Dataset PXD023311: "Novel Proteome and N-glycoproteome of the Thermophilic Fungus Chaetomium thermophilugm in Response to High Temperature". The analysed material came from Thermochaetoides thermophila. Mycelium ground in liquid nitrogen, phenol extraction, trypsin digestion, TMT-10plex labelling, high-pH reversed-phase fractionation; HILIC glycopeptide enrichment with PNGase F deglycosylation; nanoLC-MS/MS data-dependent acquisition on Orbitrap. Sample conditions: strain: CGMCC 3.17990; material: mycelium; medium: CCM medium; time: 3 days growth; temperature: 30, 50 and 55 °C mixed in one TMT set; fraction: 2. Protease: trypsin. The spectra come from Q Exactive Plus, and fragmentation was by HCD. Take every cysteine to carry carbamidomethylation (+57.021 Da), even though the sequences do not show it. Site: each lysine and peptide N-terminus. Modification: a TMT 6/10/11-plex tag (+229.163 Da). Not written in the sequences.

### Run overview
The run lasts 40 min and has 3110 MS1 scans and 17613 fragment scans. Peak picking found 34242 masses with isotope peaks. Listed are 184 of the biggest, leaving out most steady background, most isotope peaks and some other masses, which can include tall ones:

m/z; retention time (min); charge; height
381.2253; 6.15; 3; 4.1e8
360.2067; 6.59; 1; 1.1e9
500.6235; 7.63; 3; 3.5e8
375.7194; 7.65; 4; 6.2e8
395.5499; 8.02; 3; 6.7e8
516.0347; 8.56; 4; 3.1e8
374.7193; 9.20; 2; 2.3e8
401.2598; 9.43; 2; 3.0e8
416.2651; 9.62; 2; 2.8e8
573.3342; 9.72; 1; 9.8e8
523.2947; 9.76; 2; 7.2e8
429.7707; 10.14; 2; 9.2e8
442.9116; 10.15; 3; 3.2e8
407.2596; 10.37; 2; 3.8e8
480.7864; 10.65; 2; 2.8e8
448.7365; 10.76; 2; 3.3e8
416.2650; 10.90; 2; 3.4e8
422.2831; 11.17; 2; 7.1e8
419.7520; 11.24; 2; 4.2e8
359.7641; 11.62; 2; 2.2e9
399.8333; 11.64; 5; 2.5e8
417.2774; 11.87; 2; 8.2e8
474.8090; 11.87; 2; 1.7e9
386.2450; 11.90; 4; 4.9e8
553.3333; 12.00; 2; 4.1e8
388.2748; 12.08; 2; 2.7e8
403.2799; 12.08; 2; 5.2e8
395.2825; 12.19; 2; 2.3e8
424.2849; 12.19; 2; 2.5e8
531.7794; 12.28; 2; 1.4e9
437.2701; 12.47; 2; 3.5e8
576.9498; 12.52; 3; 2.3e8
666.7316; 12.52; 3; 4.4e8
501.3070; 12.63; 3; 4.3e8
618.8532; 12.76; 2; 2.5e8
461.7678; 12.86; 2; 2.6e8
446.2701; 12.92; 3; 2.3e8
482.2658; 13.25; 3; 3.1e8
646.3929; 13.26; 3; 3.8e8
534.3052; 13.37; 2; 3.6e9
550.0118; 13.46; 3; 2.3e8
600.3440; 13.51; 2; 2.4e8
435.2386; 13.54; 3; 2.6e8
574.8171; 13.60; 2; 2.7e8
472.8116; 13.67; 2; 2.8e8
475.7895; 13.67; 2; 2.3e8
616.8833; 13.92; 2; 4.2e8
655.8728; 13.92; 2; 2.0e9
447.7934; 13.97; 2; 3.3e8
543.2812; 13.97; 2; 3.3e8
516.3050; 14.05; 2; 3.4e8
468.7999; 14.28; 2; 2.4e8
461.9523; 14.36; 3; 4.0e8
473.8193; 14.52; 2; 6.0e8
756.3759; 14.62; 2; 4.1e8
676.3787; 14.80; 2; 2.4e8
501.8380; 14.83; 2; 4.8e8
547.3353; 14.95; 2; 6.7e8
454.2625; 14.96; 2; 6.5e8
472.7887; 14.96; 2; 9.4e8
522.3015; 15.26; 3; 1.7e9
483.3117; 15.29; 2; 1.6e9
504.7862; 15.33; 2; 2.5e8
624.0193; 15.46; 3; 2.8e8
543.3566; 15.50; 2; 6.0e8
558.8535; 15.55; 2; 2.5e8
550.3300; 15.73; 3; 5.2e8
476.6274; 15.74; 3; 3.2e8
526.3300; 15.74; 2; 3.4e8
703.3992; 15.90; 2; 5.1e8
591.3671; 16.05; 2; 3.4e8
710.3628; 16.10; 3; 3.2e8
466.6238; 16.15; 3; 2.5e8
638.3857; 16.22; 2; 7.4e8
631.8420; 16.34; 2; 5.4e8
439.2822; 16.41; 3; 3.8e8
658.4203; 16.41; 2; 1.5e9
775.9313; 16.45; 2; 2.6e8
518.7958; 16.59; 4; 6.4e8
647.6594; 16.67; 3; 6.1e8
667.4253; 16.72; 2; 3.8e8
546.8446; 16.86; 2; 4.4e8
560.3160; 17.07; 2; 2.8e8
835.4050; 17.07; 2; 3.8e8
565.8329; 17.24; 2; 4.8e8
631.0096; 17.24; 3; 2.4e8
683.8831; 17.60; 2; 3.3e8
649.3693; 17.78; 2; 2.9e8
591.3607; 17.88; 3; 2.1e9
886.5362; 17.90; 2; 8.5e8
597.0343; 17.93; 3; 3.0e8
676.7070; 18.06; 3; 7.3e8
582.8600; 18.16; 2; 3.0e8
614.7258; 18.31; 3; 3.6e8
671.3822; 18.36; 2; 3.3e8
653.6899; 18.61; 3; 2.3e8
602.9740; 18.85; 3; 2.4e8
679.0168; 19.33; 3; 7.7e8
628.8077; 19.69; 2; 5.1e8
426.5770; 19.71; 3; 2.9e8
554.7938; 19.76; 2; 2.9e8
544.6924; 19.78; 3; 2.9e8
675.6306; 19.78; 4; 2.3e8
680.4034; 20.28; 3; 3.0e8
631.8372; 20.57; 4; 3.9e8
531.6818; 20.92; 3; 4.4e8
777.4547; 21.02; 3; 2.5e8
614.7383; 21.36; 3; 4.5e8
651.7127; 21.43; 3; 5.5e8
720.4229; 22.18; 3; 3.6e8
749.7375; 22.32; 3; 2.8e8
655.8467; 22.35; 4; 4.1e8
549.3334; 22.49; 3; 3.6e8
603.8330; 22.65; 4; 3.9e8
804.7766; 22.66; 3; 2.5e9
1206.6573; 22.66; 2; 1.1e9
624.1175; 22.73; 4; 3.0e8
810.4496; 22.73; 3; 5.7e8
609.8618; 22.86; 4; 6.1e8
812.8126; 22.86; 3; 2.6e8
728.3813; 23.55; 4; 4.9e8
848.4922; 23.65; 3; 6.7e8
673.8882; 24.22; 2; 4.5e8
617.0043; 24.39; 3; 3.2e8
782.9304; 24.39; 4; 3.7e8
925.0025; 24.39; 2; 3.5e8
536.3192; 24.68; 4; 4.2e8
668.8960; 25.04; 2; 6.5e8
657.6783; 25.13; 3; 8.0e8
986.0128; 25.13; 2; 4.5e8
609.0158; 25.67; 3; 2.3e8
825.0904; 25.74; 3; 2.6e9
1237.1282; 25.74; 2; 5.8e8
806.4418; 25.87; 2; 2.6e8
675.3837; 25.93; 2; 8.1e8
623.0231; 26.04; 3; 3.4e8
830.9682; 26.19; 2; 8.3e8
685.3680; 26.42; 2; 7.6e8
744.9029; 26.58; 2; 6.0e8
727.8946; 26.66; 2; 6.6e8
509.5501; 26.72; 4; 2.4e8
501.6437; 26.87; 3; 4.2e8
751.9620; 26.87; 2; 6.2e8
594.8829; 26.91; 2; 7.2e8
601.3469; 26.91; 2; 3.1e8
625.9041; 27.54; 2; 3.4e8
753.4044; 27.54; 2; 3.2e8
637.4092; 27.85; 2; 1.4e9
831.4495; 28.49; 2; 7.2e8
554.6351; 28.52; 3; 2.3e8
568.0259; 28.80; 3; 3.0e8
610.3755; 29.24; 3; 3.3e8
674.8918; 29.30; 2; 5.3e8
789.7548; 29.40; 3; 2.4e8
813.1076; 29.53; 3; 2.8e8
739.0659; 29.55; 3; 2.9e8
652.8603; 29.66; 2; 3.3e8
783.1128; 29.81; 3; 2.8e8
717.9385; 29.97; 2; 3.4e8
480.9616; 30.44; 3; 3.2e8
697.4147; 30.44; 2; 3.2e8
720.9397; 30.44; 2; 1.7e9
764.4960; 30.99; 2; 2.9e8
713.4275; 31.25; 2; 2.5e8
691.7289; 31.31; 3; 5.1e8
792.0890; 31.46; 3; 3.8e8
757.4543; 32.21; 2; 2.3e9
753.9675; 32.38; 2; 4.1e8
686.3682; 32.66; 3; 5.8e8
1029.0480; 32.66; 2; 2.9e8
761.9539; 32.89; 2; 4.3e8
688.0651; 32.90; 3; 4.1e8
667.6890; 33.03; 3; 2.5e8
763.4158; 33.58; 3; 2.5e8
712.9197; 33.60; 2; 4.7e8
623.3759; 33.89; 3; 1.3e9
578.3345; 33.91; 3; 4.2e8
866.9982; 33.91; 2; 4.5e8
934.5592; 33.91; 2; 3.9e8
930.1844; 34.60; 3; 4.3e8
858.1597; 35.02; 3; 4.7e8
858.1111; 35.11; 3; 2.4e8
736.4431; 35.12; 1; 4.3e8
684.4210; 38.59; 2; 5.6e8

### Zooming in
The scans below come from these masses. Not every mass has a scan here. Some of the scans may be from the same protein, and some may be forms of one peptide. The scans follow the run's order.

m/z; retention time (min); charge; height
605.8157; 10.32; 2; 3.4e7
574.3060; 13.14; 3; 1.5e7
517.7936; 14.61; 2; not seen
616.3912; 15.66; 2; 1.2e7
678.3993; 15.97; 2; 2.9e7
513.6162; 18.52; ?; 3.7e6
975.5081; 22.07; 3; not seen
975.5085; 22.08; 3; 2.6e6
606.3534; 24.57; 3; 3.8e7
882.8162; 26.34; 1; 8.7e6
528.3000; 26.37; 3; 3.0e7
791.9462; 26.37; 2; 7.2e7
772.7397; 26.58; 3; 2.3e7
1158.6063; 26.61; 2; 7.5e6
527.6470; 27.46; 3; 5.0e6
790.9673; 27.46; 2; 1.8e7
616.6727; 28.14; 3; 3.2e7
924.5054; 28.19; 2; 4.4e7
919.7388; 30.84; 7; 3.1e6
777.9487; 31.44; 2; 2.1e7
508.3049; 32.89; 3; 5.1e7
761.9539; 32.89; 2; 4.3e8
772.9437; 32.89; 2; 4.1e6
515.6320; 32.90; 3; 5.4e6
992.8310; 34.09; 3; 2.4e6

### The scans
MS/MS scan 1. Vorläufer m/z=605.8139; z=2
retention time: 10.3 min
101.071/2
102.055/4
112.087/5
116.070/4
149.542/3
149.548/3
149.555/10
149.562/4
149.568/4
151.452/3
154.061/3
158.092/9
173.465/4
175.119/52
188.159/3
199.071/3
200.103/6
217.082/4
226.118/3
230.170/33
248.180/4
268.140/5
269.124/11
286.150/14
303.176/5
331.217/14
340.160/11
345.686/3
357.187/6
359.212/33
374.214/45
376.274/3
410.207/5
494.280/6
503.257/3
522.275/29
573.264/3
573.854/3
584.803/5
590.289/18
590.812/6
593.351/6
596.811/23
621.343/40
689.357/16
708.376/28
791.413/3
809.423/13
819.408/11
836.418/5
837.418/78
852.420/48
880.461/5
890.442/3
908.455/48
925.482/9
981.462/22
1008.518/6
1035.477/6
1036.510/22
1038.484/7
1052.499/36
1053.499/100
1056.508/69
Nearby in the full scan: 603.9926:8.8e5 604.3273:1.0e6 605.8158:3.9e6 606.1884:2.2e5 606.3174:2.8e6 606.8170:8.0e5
What it could be:
1) EYVSEAQR [almost certain]
From: Aspartate-semialdehyde dehydrogenase (CTHT_0014710, G0S1T1, Chaetomium thermophilum)
Peak assignments:
ion	m/z
y_1	175.119
y_2	303.176
y_3	374.214
y_4	503.257
y_5	590.289
y_6	689.357
y_7	852.420
b_1	359.212
b_2	522.275
b_3	621.343
b_4	708.376
b_5	837.418
b_6	908.455
b_7	1036.510
y_1-17	158.092
y_2-17	286.150
y_3-17	357.187
y_5-17	573.264
b_5-18	819.408
b_6-18	890.442
a_1	331.217
a_2	494.280
a_3	593.351
a_5	809.423
a_6	880.461
a_7	1008.518
precursor-18^2	596.811
internal SE-18	199.071
internal AQ	200.103
internal SE	217.082
Q immonium	101.071
E immonium	102.055
R-17 immonium	112.087
intact tag	230.170

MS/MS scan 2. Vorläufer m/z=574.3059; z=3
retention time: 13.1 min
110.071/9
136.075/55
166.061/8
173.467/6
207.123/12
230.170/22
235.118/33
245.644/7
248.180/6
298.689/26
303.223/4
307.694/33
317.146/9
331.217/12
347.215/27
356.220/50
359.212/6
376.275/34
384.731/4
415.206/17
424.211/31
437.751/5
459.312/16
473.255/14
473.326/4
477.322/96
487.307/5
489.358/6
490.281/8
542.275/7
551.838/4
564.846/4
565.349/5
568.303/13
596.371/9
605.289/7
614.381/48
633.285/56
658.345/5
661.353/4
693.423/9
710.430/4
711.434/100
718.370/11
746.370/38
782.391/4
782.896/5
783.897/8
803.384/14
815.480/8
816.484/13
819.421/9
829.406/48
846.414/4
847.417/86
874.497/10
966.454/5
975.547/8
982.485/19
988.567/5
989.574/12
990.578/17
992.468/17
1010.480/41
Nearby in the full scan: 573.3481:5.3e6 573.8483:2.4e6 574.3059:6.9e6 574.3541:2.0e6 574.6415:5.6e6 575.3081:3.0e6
What it could be:
1) ENCITYPHTK [almost certain]
From: chitinase (CTHT_0018850, G0S2X6, Chaetomium thermophilum)
Peak assignments:
ion	m/z
y_1	376.275
y_2	477.322
y_3	614.381
y_3^2	307.694
y_4	711.434
y_4^2	356.220
y_5	874.497
y_5^2	437.751
y_6	975.547
b_1	359.212
b_2	473.255
b_3	633.285
b_4	746.370
b_5	847.417
b_6	1010.480
y_2-18	459.312
y_3-18	596.371
y_3-18^2	298.689
y_4-18	693.423
y_4-18^2	347.215
b_5-18	829.406
b_6-18	992.468
a_1	331.217
a_3	605.289
a_4	718.370
a_5	819.421
a_6	982.485
precursor-18^3	568.303
internal PH-28	207.123
internal PH	235.118
H immonium	110.071
Y immonium	136.075
intact tag	230.170

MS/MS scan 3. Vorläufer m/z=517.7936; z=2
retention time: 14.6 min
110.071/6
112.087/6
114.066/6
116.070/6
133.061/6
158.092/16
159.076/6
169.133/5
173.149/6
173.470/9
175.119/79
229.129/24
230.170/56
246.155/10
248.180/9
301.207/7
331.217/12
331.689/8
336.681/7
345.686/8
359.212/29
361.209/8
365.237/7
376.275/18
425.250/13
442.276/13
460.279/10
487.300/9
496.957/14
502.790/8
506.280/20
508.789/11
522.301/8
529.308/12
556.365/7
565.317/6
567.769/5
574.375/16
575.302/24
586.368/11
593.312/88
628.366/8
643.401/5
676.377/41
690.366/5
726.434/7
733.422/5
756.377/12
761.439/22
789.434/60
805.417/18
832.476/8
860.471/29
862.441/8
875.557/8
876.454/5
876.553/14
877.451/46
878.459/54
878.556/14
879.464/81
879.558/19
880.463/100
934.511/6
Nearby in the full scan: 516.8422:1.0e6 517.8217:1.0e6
What it could be:
1) EFSPVAR [almost certain]
From: GST N-terminal domain-containing protein (CTHT_0061770, G0SFE6, Chaetomium thermophilum)
Peak assignments:
ion	m/z
y_1	175.119
y_2	246.155
y_4	442.276
y_5	529.308
y_6	676.377
b_1	359.212
b_2	506.280
b_3	593.312
b_4	690.366
b_5	789.434
b_6	860.471
y_1-17	158.092
y_2-17	229.129
y_4-17	425.250
b_3-18	575.302
a_1	331.217
a_3	565.317
a_5	761.439
a_6	832.476
precursor-18^2	508.789
R-17 immonium	112.087
intact tag	230.170

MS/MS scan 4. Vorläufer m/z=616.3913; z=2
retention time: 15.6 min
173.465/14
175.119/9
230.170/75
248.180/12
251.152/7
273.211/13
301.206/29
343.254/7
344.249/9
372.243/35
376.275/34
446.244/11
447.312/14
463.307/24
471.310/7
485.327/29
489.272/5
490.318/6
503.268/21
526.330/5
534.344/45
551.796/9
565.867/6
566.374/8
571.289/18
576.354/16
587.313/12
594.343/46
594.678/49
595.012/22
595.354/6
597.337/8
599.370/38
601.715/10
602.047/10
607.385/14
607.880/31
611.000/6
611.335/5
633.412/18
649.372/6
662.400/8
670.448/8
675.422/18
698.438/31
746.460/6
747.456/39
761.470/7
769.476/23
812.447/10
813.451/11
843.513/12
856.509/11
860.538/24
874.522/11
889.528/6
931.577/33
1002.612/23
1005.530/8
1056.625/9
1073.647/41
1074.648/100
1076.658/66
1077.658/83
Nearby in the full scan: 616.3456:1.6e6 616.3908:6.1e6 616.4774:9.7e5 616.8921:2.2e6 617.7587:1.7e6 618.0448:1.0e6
What it could be:
1) AALNVASK [almost certain]
From: Uncharacterized protein (CTHT_0011630, G0S0Y0, Chaetomium thermophilum)
Peak assignments:
ion	m/z
y_1	376.275
y_2	463.307
y_3	534.344
y_4	633.412
y_5	747.456
y_6	860.538
y_7	931.577
b_1	301.206
b_2	372.243
b_3	485.327
b_4	599.370
b_5	698.438
b_6	769.476
b_7	856.509
y_6-17	843.513
a_1	273.211
a_2	344.249
a_5	670.448
precursor-18^2	607.385
precursor-17^2	607.880
intact tag	230.170

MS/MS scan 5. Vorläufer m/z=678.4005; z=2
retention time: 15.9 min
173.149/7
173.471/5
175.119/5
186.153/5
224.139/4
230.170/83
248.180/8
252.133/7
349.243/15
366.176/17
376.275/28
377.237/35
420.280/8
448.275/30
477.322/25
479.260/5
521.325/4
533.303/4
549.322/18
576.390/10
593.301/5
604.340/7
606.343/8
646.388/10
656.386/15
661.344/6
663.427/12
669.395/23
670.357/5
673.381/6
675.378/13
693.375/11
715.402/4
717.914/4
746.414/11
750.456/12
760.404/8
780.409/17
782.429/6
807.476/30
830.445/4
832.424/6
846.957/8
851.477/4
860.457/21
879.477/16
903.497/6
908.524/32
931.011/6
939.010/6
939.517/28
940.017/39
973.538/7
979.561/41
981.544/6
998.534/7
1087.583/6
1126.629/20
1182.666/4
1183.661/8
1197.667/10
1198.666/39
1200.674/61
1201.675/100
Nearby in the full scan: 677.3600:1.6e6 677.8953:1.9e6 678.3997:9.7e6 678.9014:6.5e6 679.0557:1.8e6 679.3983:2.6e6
What it could be:
1) FATGSSVTK [almost certain]
From: Translation machinery-associated protein 22 (CTHT_0003250, G0RZK2, Chaetomium thermophilum)
Peak assignments:
ion	m/z
y_1	376.275
y_2	477.322
y_3	576.390
y_4	663.427
y_5	750.456
y_6	807.476
y_7	908.524
y_8	979.561
b_1	377.237
b_2	448.275
b_3	549.322
b_4	606.343
b_5	693.375
b_6	780.409
b_7	879.477
a_1	349.243
a_2	420.280
a_3	521.325
a_7	851.477
precursor-18^2	669.395
intact tag	230.170

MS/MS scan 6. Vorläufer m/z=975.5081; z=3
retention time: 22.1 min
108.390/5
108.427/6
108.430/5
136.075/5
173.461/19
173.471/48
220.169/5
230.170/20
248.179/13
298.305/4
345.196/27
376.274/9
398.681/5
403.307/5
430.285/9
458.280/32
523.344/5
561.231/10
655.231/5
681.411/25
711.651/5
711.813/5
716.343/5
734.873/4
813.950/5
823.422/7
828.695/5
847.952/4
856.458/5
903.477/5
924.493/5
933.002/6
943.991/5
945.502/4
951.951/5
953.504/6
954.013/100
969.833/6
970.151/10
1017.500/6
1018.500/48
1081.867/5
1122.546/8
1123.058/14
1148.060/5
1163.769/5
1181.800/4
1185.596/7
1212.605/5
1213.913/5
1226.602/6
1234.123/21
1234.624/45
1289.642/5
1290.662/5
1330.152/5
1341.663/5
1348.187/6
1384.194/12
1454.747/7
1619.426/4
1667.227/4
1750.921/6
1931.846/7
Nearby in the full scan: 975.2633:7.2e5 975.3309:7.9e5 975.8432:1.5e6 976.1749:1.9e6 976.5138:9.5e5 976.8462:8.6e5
What it could be:
1) DIPGYQDPVTRPAPTYGADGTFK [highly likely]
From: glycerol-3-phosphate dehydrogenase (CTHT_0001210, G0RZ04, Chaetomium thermophilum)
Peak assignments:
ion	m/z
y_1	376.274
y_2	523.344
y_4	681.411
y_7	924.493
y_16^2	954.013
y_20^2	1185.596
y_21^2	1234.123
y_22^2	1290.662
b_1	345.196
b_2	458.280
b_6	903.477
b_7	1018.500
b_19^2	1122.546
y_16-17^2	945.502
b_11-17	1454.747
a_2	430.285
precursor-17^3	969.833
internal PGYQD	561.231
Y immonium	136.075
intact tag	230.170
y_21^2 M+1	1234.624

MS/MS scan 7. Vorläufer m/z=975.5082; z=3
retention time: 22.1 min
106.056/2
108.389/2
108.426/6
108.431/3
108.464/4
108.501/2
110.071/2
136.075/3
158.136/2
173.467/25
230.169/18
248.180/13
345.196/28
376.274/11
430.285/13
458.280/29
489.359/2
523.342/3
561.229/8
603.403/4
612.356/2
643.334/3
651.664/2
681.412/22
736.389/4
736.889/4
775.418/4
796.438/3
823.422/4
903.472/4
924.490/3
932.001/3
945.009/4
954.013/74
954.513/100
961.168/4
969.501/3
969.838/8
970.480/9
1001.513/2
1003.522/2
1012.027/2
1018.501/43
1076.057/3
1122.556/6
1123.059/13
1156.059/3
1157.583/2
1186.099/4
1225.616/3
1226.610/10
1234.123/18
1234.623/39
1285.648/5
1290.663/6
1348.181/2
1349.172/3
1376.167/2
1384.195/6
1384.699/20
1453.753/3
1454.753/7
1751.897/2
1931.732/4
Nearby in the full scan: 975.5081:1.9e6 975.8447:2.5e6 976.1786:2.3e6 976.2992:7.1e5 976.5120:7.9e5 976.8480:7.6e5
Same precursor as scan 6 and at about the same time. Recurring here: scan 6's b_19^2, y_1, y_2, y_4, y_7, y_16^2, y_21^2 and y_22^2.
What it could be:
1) DIPGYQDPVTRPAPTYGADGTFK [almost certain]
From: glycerol-3-phosphate dehydrogenase (CTHT_0001210, G0RZ04, Chaetomium thermophilum)
Peak assignments:
ion	m/z
y_1	376.274
y_2	523.342
y_4	681.412
y_5	796.438
y_7	924.490
y_10	1285.648
y_10^2	643.334
y_12	1453.753
y_16^2	954.013
y_21^2	1234.123
y_22^2	1290.663
b_1	345.196
b_2	458.280
b_4	612.356
b_5	775.418
b_6	903.472
b_7	1018.501
b_11^2	736.389
b_19^2	1122.556
y_16-18^2	945.009
y_21-17^2	1225.616
b_11-17	1454.753
a_2	430.285
precursor-18^3	969.501
precursor-17^3	969.838
internal PGYQD	561.229
Y immonium	136.075
intact tag	230.169
b_11^2 M+1	736.889
y_16^2 M+1	954.513
b_19^2 M+1	1123.059
y_21^2 M+1	1234.623

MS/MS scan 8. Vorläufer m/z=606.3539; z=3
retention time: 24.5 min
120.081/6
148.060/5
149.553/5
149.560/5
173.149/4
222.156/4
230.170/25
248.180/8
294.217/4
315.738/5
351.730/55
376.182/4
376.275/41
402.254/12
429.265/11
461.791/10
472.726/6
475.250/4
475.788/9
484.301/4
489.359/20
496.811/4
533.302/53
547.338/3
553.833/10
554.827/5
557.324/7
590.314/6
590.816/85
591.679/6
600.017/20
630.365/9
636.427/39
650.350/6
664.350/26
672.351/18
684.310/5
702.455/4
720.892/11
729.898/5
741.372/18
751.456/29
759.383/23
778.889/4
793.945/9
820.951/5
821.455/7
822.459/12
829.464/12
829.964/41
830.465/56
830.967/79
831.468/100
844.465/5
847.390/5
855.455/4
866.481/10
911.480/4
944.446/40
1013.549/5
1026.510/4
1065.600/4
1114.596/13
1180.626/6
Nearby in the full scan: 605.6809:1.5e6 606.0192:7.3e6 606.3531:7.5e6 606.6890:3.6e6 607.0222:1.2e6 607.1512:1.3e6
What it could be:
1) KDTFDDFIK as its M+1 isotope [almost certain]
From: Protein disulfide-isomerase (CTHT_0067360, G0SGS2, Chaetomium thermophilum)
Peak assignments:
ion	m/z
y_1	376.275
y_2	489.359
y_3	636.427
y_4	751.456
y_5	866.481
y_6	1013.549
y_7	1114.596
b_1^2	294.217
b_2	702.455
b_2^2	351.730
b_3^2	402.254
b_4^2	475.788
b_5	1065.600
b_5^2	533.302
b_6	1180.626
b_6^2	590.816
b_7^2	664.350
b_8^2	720.892
precursor-18^3	600.017
F immonium	120.081
intact tag	230.170

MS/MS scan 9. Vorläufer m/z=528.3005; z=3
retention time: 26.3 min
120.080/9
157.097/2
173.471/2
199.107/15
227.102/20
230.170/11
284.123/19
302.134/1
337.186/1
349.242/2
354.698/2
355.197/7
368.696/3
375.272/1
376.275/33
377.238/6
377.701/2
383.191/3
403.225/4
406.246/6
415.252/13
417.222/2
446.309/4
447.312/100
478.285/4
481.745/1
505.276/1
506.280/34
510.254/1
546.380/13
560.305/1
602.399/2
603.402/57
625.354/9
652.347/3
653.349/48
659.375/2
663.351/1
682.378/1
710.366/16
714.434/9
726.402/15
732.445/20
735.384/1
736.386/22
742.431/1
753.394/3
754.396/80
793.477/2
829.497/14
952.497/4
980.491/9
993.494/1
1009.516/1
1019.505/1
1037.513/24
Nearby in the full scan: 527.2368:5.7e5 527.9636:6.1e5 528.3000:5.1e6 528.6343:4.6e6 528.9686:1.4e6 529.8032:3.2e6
What it could be:
1) FEFTPEGVAK [almost certain]
From: Transketolase (CTHT_0066780, G0SGL7, Chaetomium thermophilum)
Peak assignments:
ion	m/z
y_1	376.275
y_2	447.312
y_3	546.380
y_4	603.402
y_5	732.445
y_6	829.497
y_6^2	415.252
b_1	377.238
b_2	506.280
b_3	653.349
b_4	754.396
b_6	980.491
b_7	1037.513
y_5-18	714.434
y_6-18^2	406.246
b_4-18	736.386
b_7-18	1019.505
a_1	349.242
a_2	478.285
a_3	625.354
a_4	726.402
a_6	952.497
a_7	1009.516
internal GV	157.097
internal TP	199.107
internal PE	227.102
internal PEG	284.123
internal PEGV	383.191
F immonium	120.080
intact tag	230.170

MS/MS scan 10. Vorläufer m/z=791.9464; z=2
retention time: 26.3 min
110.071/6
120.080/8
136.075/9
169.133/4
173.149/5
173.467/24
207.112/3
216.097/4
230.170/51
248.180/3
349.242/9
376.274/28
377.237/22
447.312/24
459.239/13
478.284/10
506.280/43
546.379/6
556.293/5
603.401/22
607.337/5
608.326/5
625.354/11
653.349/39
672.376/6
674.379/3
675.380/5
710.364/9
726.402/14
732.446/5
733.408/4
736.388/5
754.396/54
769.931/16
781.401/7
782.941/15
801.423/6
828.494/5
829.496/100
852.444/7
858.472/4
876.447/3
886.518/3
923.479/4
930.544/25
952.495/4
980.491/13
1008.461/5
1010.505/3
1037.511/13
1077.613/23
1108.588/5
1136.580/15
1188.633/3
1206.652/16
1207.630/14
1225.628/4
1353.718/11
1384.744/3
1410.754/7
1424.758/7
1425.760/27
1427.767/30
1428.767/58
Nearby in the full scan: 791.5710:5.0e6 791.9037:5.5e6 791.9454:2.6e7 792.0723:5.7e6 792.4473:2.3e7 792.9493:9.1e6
Same neutral mass as scan 9, in a different charge state and at about the same time. The peaks in common include scan 9's b_6, b_7, y_1, y_2, y_3, y_4, y_5 and y_6.
What it could be:
1) FEFTPEGVAK [almost certain]
From: Transketolase (CTHT_0066780, G0SGL7, Chaetomium thermophilum)
Peak assignments:
ion	m/z
y_1	376.274
y_2	447.312
y_3	546.379
y_4	603.401
y_5	732.446
y_6	829.496
y_7	930.544
y_8	1077.613
y_9	1206.652
b_1	377.237
b_2	506.280
b_3	653.349
b_4	754.396
b_6	980.491
b_7	1037.511
b_8	1136.580
y_9-18	1188.633
b_4-18	736.388
a_1	349.242
a_2	478.284
a_3	625.354
a_4	726.402
a_6	952.495
a_8	1108.588
precursor-18^2	782.941
F immonium	120.080
intact tag	230.170

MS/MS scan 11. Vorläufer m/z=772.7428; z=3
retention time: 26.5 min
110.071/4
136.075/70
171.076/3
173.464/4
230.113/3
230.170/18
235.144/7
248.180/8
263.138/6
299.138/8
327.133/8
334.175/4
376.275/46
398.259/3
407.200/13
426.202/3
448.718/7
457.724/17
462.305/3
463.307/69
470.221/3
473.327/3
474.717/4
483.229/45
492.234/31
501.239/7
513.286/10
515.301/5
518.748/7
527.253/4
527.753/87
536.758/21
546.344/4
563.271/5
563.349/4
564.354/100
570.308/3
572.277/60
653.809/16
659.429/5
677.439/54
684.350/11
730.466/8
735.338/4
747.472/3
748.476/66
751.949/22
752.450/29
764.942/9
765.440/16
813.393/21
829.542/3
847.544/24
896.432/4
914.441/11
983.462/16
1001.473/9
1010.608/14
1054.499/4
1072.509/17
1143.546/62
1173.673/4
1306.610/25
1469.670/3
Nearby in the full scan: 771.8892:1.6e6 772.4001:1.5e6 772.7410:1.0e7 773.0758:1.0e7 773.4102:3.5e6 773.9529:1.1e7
What it could be:
1) PADGNETSAAYYVALTSK [almost certain]
From: Transketolase (CTHT_0066780, G0SGL7, Chaetomium thermophilum)
Peak assignments:
ion	m/z
y_1	376.275
y_2	463.307
y_3	564.354
y_4	677.439
y_5	748.476
y_6	847.544
y_7	1010.608
y_8	1173.673
b_2	398.259
b_3	513.286
b_4	570.308
b_5	684.350
b_6	813.393
b_7	914.441
b_8	1001.473
b_9	1072.509
b_10	1143.546
b_11	1306.610
b_12	1469.670
y_3-18	546.344
y_4-18	659.429
y_5-18	730.466
b_7-18	896.432
b_8-18	983.462
b_9-18	1054.499
internal SAA	230.113
internal YV-28	235.144
internal YV	263.138
internal YY-28	299.138
internal YY	327.133
internal YVA	334.175
internal YYV	426.202
Y immonium	136.075
intact tag	230.170

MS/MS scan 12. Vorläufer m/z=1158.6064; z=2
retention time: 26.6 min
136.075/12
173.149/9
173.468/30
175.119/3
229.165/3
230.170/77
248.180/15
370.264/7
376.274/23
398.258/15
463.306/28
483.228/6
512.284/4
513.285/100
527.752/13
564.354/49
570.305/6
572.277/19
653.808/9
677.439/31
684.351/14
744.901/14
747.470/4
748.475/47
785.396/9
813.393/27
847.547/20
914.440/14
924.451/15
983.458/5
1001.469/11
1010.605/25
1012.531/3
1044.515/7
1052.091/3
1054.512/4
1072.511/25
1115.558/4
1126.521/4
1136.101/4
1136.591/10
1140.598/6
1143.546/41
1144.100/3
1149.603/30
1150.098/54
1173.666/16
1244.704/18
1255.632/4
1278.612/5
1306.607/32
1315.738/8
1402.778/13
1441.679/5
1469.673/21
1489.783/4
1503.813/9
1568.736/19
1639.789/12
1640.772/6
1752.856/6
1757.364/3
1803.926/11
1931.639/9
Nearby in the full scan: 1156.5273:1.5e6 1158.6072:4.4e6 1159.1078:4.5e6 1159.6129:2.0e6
The same neutral mass as scan 11, in a different charge state and at about the same time. Recurring here: scan 11's y_1, y_2, y_3, y_4, y_5, y_6, y_7 and y_8.
What it could be:
1) PADGNETSAAYYVALTSK [almost certain]
From: Transketolase (CTHT_0066780, G0SGL7, Chaetomium thermophilum)
Peak assignments:
ion	m/z
y_1	376.274
y_2	463.306
y_3	564.354
y_4	677.439
y_5	748.475
y_6	847.547
y_7	1010.605
y_8	1173.666
y_9	1244.704
y_10	1315.738
y_11	1402.778
y_12	1503.813
y_15	1803.926
b_2	398.258
b_3	513.285
b_4	570.305
b_5	684.351
b_6	813.393
b_7	914.440
b_8	1001.469
b_9	1072.511
b_10	1143.546
b_11	1306.607
b_12	1469.673
b_13	1568.736
b_14	1639.789
b_15	1752.856
b_8-18	983.458
b_10-17	1126.521
a_2	370.264
a_6	785.396
a_9	1044.515
a_11	1278.612
a_12	1441.679
precursor-18^2	1149.603
precursor-17^2	1150.098
Y immonium	136.075
intact tag	230.170

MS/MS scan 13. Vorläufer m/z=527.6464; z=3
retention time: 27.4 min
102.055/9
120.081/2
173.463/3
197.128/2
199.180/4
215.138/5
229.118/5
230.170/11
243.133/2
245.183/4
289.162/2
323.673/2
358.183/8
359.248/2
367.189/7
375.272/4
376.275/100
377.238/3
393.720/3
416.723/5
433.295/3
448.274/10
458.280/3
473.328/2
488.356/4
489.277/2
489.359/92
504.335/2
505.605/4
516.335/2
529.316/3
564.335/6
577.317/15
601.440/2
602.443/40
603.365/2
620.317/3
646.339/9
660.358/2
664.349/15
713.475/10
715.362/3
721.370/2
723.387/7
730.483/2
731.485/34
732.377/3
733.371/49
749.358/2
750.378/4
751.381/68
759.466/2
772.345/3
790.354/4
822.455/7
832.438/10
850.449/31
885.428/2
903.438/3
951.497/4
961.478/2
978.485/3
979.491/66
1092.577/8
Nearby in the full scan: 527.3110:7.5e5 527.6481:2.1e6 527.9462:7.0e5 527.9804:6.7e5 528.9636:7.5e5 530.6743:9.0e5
What it could be:
1) FAESSVELLK [almost certain]
From: chitinase (CTHT_0018850, G0S2X6, Chaetomium thermophilum)
Peak assignments:
ion	m/z
y_1	376.275
y_2	489.359
y_2^2	245.183
y_3	602.443
y_4	731.485
b_1	377.238
b_2	448.274
b_3	577.317
b_4	664.349
b_5	751.381
b_6	850.449
b_7	979.491
b_8	1092.577
y_1-17	359.248
y_4-18	713.475
b_4-18	646.339
b_5-18	733.371
b_6-18	832.438
b_7-18	961.478
a_5	723.387
a_6	822.455
a_7	951.497
internal EL-28	215.138
internal VE	229.118
internal EL	243.133
E immonium	102.055
F immonium	120.081
intact tag	230.170

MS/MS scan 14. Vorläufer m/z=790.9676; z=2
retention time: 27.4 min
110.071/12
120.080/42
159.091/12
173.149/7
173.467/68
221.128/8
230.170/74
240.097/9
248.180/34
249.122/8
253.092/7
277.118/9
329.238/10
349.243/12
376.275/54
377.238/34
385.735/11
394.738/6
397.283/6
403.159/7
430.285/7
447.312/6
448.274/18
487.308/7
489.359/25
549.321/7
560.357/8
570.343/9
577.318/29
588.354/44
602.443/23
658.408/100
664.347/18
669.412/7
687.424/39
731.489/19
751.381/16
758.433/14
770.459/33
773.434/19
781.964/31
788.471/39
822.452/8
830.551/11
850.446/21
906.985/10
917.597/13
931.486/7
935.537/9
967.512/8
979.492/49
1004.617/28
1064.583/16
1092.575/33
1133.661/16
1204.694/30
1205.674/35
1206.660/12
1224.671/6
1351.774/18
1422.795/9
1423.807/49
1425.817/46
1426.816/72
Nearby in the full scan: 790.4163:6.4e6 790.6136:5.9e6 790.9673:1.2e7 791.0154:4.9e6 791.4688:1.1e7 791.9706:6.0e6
The same neutral mass as scan 13, at another charge and at about the same time. Recurring here: that scan's b_5, b_6, b_7, b_8, y_1, y_2, y_3 and y_4.
What it could be:
1) FAESSVELLK [almost certain]
From: chitinase (CTHT_0018850, G0S2X6, Chaetomium thermophilum)
Peak assignments:
ion	m/z
y_1	376.275
y_2	489.359
y_3	602.443
y_4	731.489
y_5	830.551
y_7	1004.617
y_8	1133.661
y_9	1204.694
b_1	377.238
b_2	448.274
b_3	577.318
b_4	664.347
b_5	751.381
b_6	850.446
b_7	979.492
b_8	1092.575
a_1	349.243
a_3	549.321
a_6	822.452
a_8	1064.583
precursor-18^2	781.964
F immonium	120.080
intact tag	230.170

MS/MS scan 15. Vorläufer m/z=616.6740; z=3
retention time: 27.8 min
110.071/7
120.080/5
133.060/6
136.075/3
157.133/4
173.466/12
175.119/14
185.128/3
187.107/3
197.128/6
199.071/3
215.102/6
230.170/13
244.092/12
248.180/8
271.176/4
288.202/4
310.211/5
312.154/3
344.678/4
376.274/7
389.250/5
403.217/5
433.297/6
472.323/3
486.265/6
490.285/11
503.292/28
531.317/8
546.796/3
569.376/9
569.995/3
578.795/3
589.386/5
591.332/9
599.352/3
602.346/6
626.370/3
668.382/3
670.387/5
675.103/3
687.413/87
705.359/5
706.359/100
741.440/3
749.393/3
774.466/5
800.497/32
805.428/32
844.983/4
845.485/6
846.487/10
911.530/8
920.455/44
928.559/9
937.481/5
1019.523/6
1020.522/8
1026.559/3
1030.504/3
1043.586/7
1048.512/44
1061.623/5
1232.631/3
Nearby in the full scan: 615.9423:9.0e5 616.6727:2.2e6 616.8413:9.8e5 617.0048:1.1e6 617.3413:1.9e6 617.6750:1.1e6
What it could be:
1) PYTDVDQLAINTIR [almost certain]
From: Transketolase (CTHT_0066780, G0SGL7, Chaetomium thermophilum)
Peak assignments:
ion	m/z
y_1	175.119
y_2	288.202
y_3	389.250
y_4	503.292
y_6	687.413
y_7	800.497
y_8	928.559
y_9	1043.586
b_2	490.285
b_3	591.332
b_4	706.359
b_5	805.428
b_6	920.455
b_7	1048.512
b_9	1232.631
y_2-17	271.176
y_4-17	486.265
y_5-17	599.352
y_6-17	670.387
y_8-17	911.530
y_9-17	1026.559
b_7-18	1030.504
a_7	1020.522
internal LA-28	157.133
internal LA	185.128
internal DV-28	187.107
internal DV	215.102
internal DQ	244.092
Y immonium	136.075
intact tag	230.170

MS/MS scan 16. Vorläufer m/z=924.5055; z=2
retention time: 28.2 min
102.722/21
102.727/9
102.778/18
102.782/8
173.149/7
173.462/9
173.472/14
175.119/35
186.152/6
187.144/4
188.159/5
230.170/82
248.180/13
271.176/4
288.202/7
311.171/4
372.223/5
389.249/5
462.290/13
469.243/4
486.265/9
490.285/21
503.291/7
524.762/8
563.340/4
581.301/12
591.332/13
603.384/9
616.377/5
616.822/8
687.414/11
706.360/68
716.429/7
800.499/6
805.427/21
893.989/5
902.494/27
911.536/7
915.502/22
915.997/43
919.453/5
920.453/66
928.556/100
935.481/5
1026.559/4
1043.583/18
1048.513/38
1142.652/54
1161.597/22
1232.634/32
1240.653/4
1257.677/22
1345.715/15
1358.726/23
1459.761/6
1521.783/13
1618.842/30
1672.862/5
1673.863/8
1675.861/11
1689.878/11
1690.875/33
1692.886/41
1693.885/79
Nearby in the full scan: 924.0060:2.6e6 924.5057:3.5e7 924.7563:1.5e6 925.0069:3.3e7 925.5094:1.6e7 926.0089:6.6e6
The same neutral mass as scan 15, at another charge and at about the same time. Shared peaks include that scan's y_1, y_2, y_3, y_4, y_6, y_7, y_8 and y_9.
What it could be:
1) PYTDVDQLAINTIR [almost certain]
From: Transketolase (CTHT_0066780, G0SGL7, Chaetomium thermophilum)
Peak assignments:
ion	m/z
y_1	175.119
y_2	288.202
y_3	389.249
y_4	503.291
y_5	616.377
y_6	687.414
y_7	800.499
y_8	928.556
y_9	1043.583
y_10	1142.652
y_11	1257.677
y_12	1358.726
y_13	1521.783
b_2	490.285
b_3	591.332
b_4	706.360
b_5	805.427
b_6	920.453
b_7	1048.513
b_8	1161.597
b_9	1232.634
b_10	1345.715
b_11	1459.761
y_2-17	271.176
y_3-17	372.223
y_4-17	486.265
y_8-17	911.536
y_9-17	1026.559
y_11-17	1240.653
a_2	462.290
a_3	563.340
precursor-18^2	915.502
precursor-17^2	915.997
intact tag	230.170

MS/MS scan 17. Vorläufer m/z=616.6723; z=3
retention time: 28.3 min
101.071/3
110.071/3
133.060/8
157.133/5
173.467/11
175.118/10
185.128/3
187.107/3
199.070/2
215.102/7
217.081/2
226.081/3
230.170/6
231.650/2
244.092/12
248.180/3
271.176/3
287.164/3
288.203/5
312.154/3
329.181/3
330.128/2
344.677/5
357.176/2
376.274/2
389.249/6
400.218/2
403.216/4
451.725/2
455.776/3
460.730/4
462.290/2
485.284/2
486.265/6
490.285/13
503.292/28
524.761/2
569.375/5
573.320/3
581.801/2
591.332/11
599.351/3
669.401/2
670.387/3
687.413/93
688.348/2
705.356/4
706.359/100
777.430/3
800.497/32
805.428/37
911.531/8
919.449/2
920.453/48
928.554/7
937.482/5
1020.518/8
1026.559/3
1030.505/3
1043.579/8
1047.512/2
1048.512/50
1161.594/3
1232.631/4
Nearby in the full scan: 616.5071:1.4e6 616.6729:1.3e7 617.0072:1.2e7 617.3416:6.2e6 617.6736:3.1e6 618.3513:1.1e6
The same neutral mass as scan 16, at another charge and at about the same time. The peaks in common include scan 16's y_1, y_2, y_3, y_4, y_6, y_7, y_8 and y_9.
What it could be:
1) PYTDVDQLAINTIR [almost certain]
From: Transketolase (CTHT_0066780, G0SGL7, Chaetomium thermophilum)
Peak assignments:
ion	m/z
y_1	175.118
y_2	288.203
y_3	389.249
y_4	503.292
y_6	687.413
y_7	800.497
y_8	928.554
y_9	1043.579
b_2	490.285
b_3	591.332
b_4	706.359
b_5	805.428
b_6	920.453
b_7	1048.512
b_8	1161.594
b_9	1232.631
y_2-17	271.176
y_4-18	485.284
y_4-17	486.265
y_5-17	599.351
y_6-18	669.401
y_6-17	670.387
y_8-17	911.531
y_8-18^2	455.776
y_9-17	1026.559
b_3-18	573.320
b_4-18	688.348
b_7-18	1030.505
a_2	462.290
a_5	777.430
a_7	1020.518
internal LA-28	157.133
internal LA	185.128
internal DV-28	187.107
internal TD-18	199.070
internal DV	215.102
internal TD	217.081
internal DQ	244.092
internal INT	329.181
internal DVD	330.128
internal DQL	357.176
internal AINT	400.218
Q immonium	101.071
intact tag	230.170

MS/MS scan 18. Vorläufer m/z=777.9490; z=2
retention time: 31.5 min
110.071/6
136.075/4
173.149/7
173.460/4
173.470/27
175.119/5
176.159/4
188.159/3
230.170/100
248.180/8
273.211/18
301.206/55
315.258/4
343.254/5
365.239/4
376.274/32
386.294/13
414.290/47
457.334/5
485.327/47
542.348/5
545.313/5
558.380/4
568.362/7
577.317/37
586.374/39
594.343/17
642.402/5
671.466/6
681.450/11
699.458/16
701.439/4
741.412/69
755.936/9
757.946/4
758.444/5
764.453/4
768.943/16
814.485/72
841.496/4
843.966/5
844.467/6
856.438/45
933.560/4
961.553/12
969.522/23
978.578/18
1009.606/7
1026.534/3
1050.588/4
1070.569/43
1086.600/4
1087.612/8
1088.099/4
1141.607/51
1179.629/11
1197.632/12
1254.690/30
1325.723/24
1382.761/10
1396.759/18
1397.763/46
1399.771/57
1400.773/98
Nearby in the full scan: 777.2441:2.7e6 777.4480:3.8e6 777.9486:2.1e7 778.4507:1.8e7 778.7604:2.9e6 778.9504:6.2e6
What it could be:
1) ALATIDFW(+31.99)K [highly likely]
From: Transketolase (CTHT_0066780, G0SGL7, Chaetomium thermophilum)
Peak assignments:
ion	m/z
y_1	376.274
y_2	594.343
y_3	741.412
y_4	856.438
y_5	969.522
y_6	1070.569
y_7	1141.607
y_8	1254.690
b_1	301.206
b_2	414.290
b_3	485.327
b_4	586.374
b_5	699.458
b_6	814.485
b_7	961.553
b_8	1179.629
y_2-17	577.317
b_4-18	568.362
b_5-18	681.450
a_1	273.211
a_2	386.294
a_3	457.334
a_4	558.380
a_5	671.466
a_7	933.560
precursor-18^2	768.943
intact tag	230.170

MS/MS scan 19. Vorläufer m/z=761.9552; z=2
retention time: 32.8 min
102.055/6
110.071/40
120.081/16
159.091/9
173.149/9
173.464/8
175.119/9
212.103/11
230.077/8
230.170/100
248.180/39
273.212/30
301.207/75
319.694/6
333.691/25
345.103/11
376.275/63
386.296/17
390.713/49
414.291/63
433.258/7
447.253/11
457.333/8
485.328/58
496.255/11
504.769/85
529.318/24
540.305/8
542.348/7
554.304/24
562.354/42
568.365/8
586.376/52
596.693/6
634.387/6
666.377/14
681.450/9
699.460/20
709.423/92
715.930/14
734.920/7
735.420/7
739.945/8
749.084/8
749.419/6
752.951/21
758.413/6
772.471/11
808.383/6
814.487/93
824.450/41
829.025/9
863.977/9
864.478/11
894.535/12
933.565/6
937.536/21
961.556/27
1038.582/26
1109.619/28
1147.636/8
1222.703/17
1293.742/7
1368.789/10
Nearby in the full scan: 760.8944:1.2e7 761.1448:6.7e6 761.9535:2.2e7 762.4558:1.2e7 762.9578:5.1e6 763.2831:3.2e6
Compared with scan 18, the neutral mass is about 31.99 Da lighter. Shared peaks include scan 18's b_1, b_2, b_3, b_4, b_5, b_6, b_7 and y_1. Shifted by that mass: scan 18's b_8 to 1147.636, y_2 to 562.354, y_3 to 709.423, y_4 to 824.450, y_5 to 937.536.
What it could be:
1) ALATIDFWK [almost certain]
From: Transketolase (CTHT_0066780, G0SGL7, Chaetomium thermophilum)
Peak assignments:
ion	m/z
y_1	376.275
y_2	562.354
y_3	709.423
y_4	824.450
y_5	937.536
y_6	1038.582
y_7	1109.619
y_8	1222.703
b_1	301.207
b_2	414.291
b_3	485.328
b_4	586.376
b_5	699.460
b_6	814.487
b_7	961.556
b_8	1147.636
b_4-18	568.365
b_5-18	681.450
a_1	273.212
a_2	386.296
a_3	457.333
a_7	933.565
precursor-18^2	752.951
F immonium	120.081
W immonium	159.091
intact tag	230.170

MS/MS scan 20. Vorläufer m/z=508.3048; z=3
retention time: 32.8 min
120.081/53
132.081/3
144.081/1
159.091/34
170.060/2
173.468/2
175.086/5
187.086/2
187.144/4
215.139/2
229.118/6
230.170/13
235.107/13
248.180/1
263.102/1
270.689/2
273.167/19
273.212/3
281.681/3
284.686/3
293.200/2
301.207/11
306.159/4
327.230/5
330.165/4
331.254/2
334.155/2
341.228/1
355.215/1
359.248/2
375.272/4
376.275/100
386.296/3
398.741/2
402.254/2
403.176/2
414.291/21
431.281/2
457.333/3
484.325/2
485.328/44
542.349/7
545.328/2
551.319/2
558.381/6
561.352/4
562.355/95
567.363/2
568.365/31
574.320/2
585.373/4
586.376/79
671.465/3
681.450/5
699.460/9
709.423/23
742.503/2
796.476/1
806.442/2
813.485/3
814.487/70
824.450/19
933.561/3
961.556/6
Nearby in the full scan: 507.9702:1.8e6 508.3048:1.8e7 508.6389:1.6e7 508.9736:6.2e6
The same neutral mass as scan 19, at another charge and at about the same time. Recurring here: scan 19's b_4, b_5, b_6, b_7, y_1, y_2, y_3 and y_4.
What it could be:
1) ALATIDFWK [almost certain]
From: Transketolase (CTHT_0066780, G0SGL7, Chaetomium thermophilum)
Peak assignments:
ion	m/z
y_1	376.275
y_2	562.355
y_2^2	281.681
y_3	709.423
y_3^2	355.215
y_4	824.450
b_1	301.207
b_2	414.291
b_3	485.328
b_4	586.376
b_5	699.460
b_6	814.487
b_7	961.556
y_1-17	359.248
y_2-17	545.328
y_2-17^2	273.167
y_4-18	806.442
b_4-18	568.365
b_5-18	681.450
b_6-18	796.476
a_1	273.212
a_2	386.296
a_3	457.333
a_4	558.381
a_5	671.465
a_7	933.561
internal TI-28	187.144
internal TI	215.139
internal ID	229.118
internal DF-28	235.107
internal DF	263.102
internal FW-28	306.159
internal TID	330.165
internal FW	334.155
F immonium	120.081
W immonium	159.091
intact tag	230.170

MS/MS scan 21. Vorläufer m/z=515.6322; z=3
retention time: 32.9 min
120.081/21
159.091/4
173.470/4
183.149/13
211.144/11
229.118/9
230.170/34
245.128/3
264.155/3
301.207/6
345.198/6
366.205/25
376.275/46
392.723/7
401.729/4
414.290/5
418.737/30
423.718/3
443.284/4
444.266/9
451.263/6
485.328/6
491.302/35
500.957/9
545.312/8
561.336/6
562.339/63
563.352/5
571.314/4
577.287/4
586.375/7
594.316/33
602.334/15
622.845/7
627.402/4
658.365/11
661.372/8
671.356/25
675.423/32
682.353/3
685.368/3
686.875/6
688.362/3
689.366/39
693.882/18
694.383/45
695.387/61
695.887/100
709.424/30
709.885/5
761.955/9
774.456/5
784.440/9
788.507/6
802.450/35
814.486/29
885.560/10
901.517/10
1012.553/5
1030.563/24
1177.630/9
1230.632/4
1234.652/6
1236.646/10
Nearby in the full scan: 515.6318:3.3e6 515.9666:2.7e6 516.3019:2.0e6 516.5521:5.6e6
What it could be:
1) ALATIDFWK with a sodium ion in place of a proton (+21.982 Da); the site is not settled [about even]
From: Transketolase (CTHT_0066780, G0SGL7, Chaetomium thermophilum), if the peptide is right
Peak assignments:
ion	m/z
y_1	376.275
y_3	709.424
y_4^2	423.718
y_8^2	622.845
b_1	301.207
b_2	414.290
b_3	485.328
b_4	586.375
F immonium	120.081
W immonium	159.091
intact tag	230.170

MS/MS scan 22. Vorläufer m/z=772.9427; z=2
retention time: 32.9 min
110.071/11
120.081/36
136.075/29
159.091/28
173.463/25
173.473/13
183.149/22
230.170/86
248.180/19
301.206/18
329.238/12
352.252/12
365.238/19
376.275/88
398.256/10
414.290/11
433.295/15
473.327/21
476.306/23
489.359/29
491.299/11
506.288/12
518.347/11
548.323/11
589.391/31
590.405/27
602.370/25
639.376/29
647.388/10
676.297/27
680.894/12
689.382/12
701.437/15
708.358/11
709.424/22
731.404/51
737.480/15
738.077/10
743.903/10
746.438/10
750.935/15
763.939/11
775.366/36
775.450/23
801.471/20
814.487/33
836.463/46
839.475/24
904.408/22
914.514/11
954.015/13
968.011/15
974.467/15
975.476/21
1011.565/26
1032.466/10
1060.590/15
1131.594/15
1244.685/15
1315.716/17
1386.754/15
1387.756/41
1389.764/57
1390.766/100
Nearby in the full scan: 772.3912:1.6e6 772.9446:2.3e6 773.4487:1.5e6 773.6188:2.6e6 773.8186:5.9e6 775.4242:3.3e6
Compared with scan 19, the neutral mass is about 21.97 Da heavier. The peaks in common include that scan's b_1, b_2, y_1 and y_3. Moved by the same mass: that scan's b_6 to 836.463, y_7 to 1131.594, y_8 to 1244.685.
What it could be:
1) ALATIDFWK with a sodium ion in place of a proton (+21.982 Da) (unlocalised) [highly likely]
From: Transketolase (CTHT_0066780, G0SGL7, Chaetomium thermophilum)
Peak assignments:
ion	m/z
y_1	376.275
y_3	709.424
y_7	1131.594
y_8	1244.685
b_1	301.206
b_2	414.290
b_6	836.463
precursor-18^2	763.939
F immonium	120.081
W immonium	159.091
intact tag	230.170

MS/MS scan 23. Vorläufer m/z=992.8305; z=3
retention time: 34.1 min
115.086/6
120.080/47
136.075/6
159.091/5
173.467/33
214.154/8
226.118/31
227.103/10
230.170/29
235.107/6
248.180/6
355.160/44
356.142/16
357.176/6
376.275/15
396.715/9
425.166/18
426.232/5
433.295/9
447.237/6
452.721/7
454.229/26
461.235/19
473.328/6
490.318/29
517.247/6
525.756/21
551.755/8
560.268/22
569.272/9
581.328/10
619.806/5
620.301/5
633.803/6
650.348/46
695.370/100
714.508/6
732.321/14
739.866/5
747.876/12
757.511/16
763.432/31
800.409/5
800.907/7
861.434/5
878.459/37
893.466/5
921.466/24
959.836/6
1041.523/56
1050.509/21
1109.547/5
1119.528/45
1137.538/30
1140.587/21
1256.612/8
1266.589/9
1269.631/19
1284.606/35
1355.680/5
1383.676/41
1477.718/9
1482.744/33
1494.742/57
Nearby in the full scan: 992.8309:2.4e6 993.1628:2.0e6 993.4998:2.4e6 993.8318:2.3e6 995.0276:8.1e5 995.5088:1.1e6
What it could be: not identified

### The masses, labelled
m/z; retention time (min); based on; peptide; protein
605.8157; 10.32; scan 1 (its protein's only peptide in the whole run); EYVSEAQR; Aspartate-semialdehyde dehydrogenase (G0S1T1) (rests on one peptide)
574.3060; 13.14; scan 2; ENCITYPHTK; chitinase (G0S2X6)
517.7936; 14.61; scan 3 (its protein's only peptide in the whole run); EFSPVAR; GST N-terminal domain-containing protein (G0SFE6) (rests on one peptide)
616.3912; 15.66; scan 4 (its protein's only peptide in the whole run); AALNVASK; Uncharacterized protein (G0S0Y0) (rests on one peptide)
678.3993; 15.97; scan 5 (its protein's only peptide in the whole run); FATGSSVTK; Translation machinery-associated protein 22 (G0RZK2) (rests on one peptide)
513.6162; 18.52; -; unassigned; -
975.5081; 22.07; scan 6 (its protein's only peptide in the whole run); DIPGYQDPVTRPAPTYGADGTFK; glycerol-3-phosphate dehydrogenase (G0RZ04) (rests on one peptide)
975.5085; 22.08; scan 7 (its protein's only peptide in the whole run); DIPGYQDPVTRPAPTYGADGTFK; glycerol-3-phosphate dehydrogenase (G0RZ04) (rests on one peptide)
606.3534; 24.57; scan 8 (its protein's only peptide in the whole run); KDTFDDFIK as its M+1 isotope; Protein disulfide-isomerase (G0SGS2) (rests on one peptide)
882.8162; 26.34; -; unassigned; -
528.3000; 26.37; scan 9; FEFTPEGVAK; Transketolase (G0SGL7)
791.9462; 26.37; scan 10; FEFTPEGVAK; Transketolase (G0SGL7)
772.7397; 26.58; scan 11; PADGNETSAAYYVALTSK; Transketolase (G0SGL7)
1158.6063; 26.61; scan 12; PADGNETSAAYYVALTSK; Transketolase (G0SGL7)
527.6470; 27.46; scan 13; FAESSVELLK; chitinase (G0S2X6)
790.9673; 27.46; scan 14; FAESSVELLK; chitinase (G0S2X6)
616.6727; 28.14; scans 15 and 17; PYTDVDQLAINTIR; Transketolase (G0SGL7)
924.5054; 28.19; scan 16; PYTDVDQLAINTIR; Transketolase (G0SGL7)
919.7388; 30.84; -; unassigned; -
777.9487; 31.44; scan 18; ALATIDFW(+31.99)K; Transketolase (G0SGL7)
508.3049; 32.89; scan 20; ALATIDFWK; Transketolase (G0SGL7)
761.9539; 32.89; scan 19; ALATIDFWK; Transketolase (G0SGL7)
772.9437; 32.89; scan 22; ALATIDFWK and a sodium ion in place of a proton (+21.982 Da), position not fixed by the fragments; Transketolase (G0SGL7)
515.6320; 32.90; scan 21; ALATIDFWK plus a sodium ion in place of a proton (+21.982 Da), site not determined (only a guess); Transketolase (G0SGL7), if the peptide is right
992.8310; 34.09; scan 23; unassigned; -

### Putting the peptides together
- Scans 2, 13 and 14: 2 peptides of chitinase (CTHT_0018850, G0S2X6, Chaetomium thermophilum). These scans cover residues 122-131 and 382-391 of its 402 residues.
- Scans 9, 10, 11, 12, 15, 16, 17, 18, 19, 20 and 22: 4 peptides of Transketolase (CTHT_0066780, G0SGL7, Chaetomium thermophilum). These scans cover residues 2-15, 500-517, 650-659 and 661-669 of its 686 residues. Scan 21 may belong here too.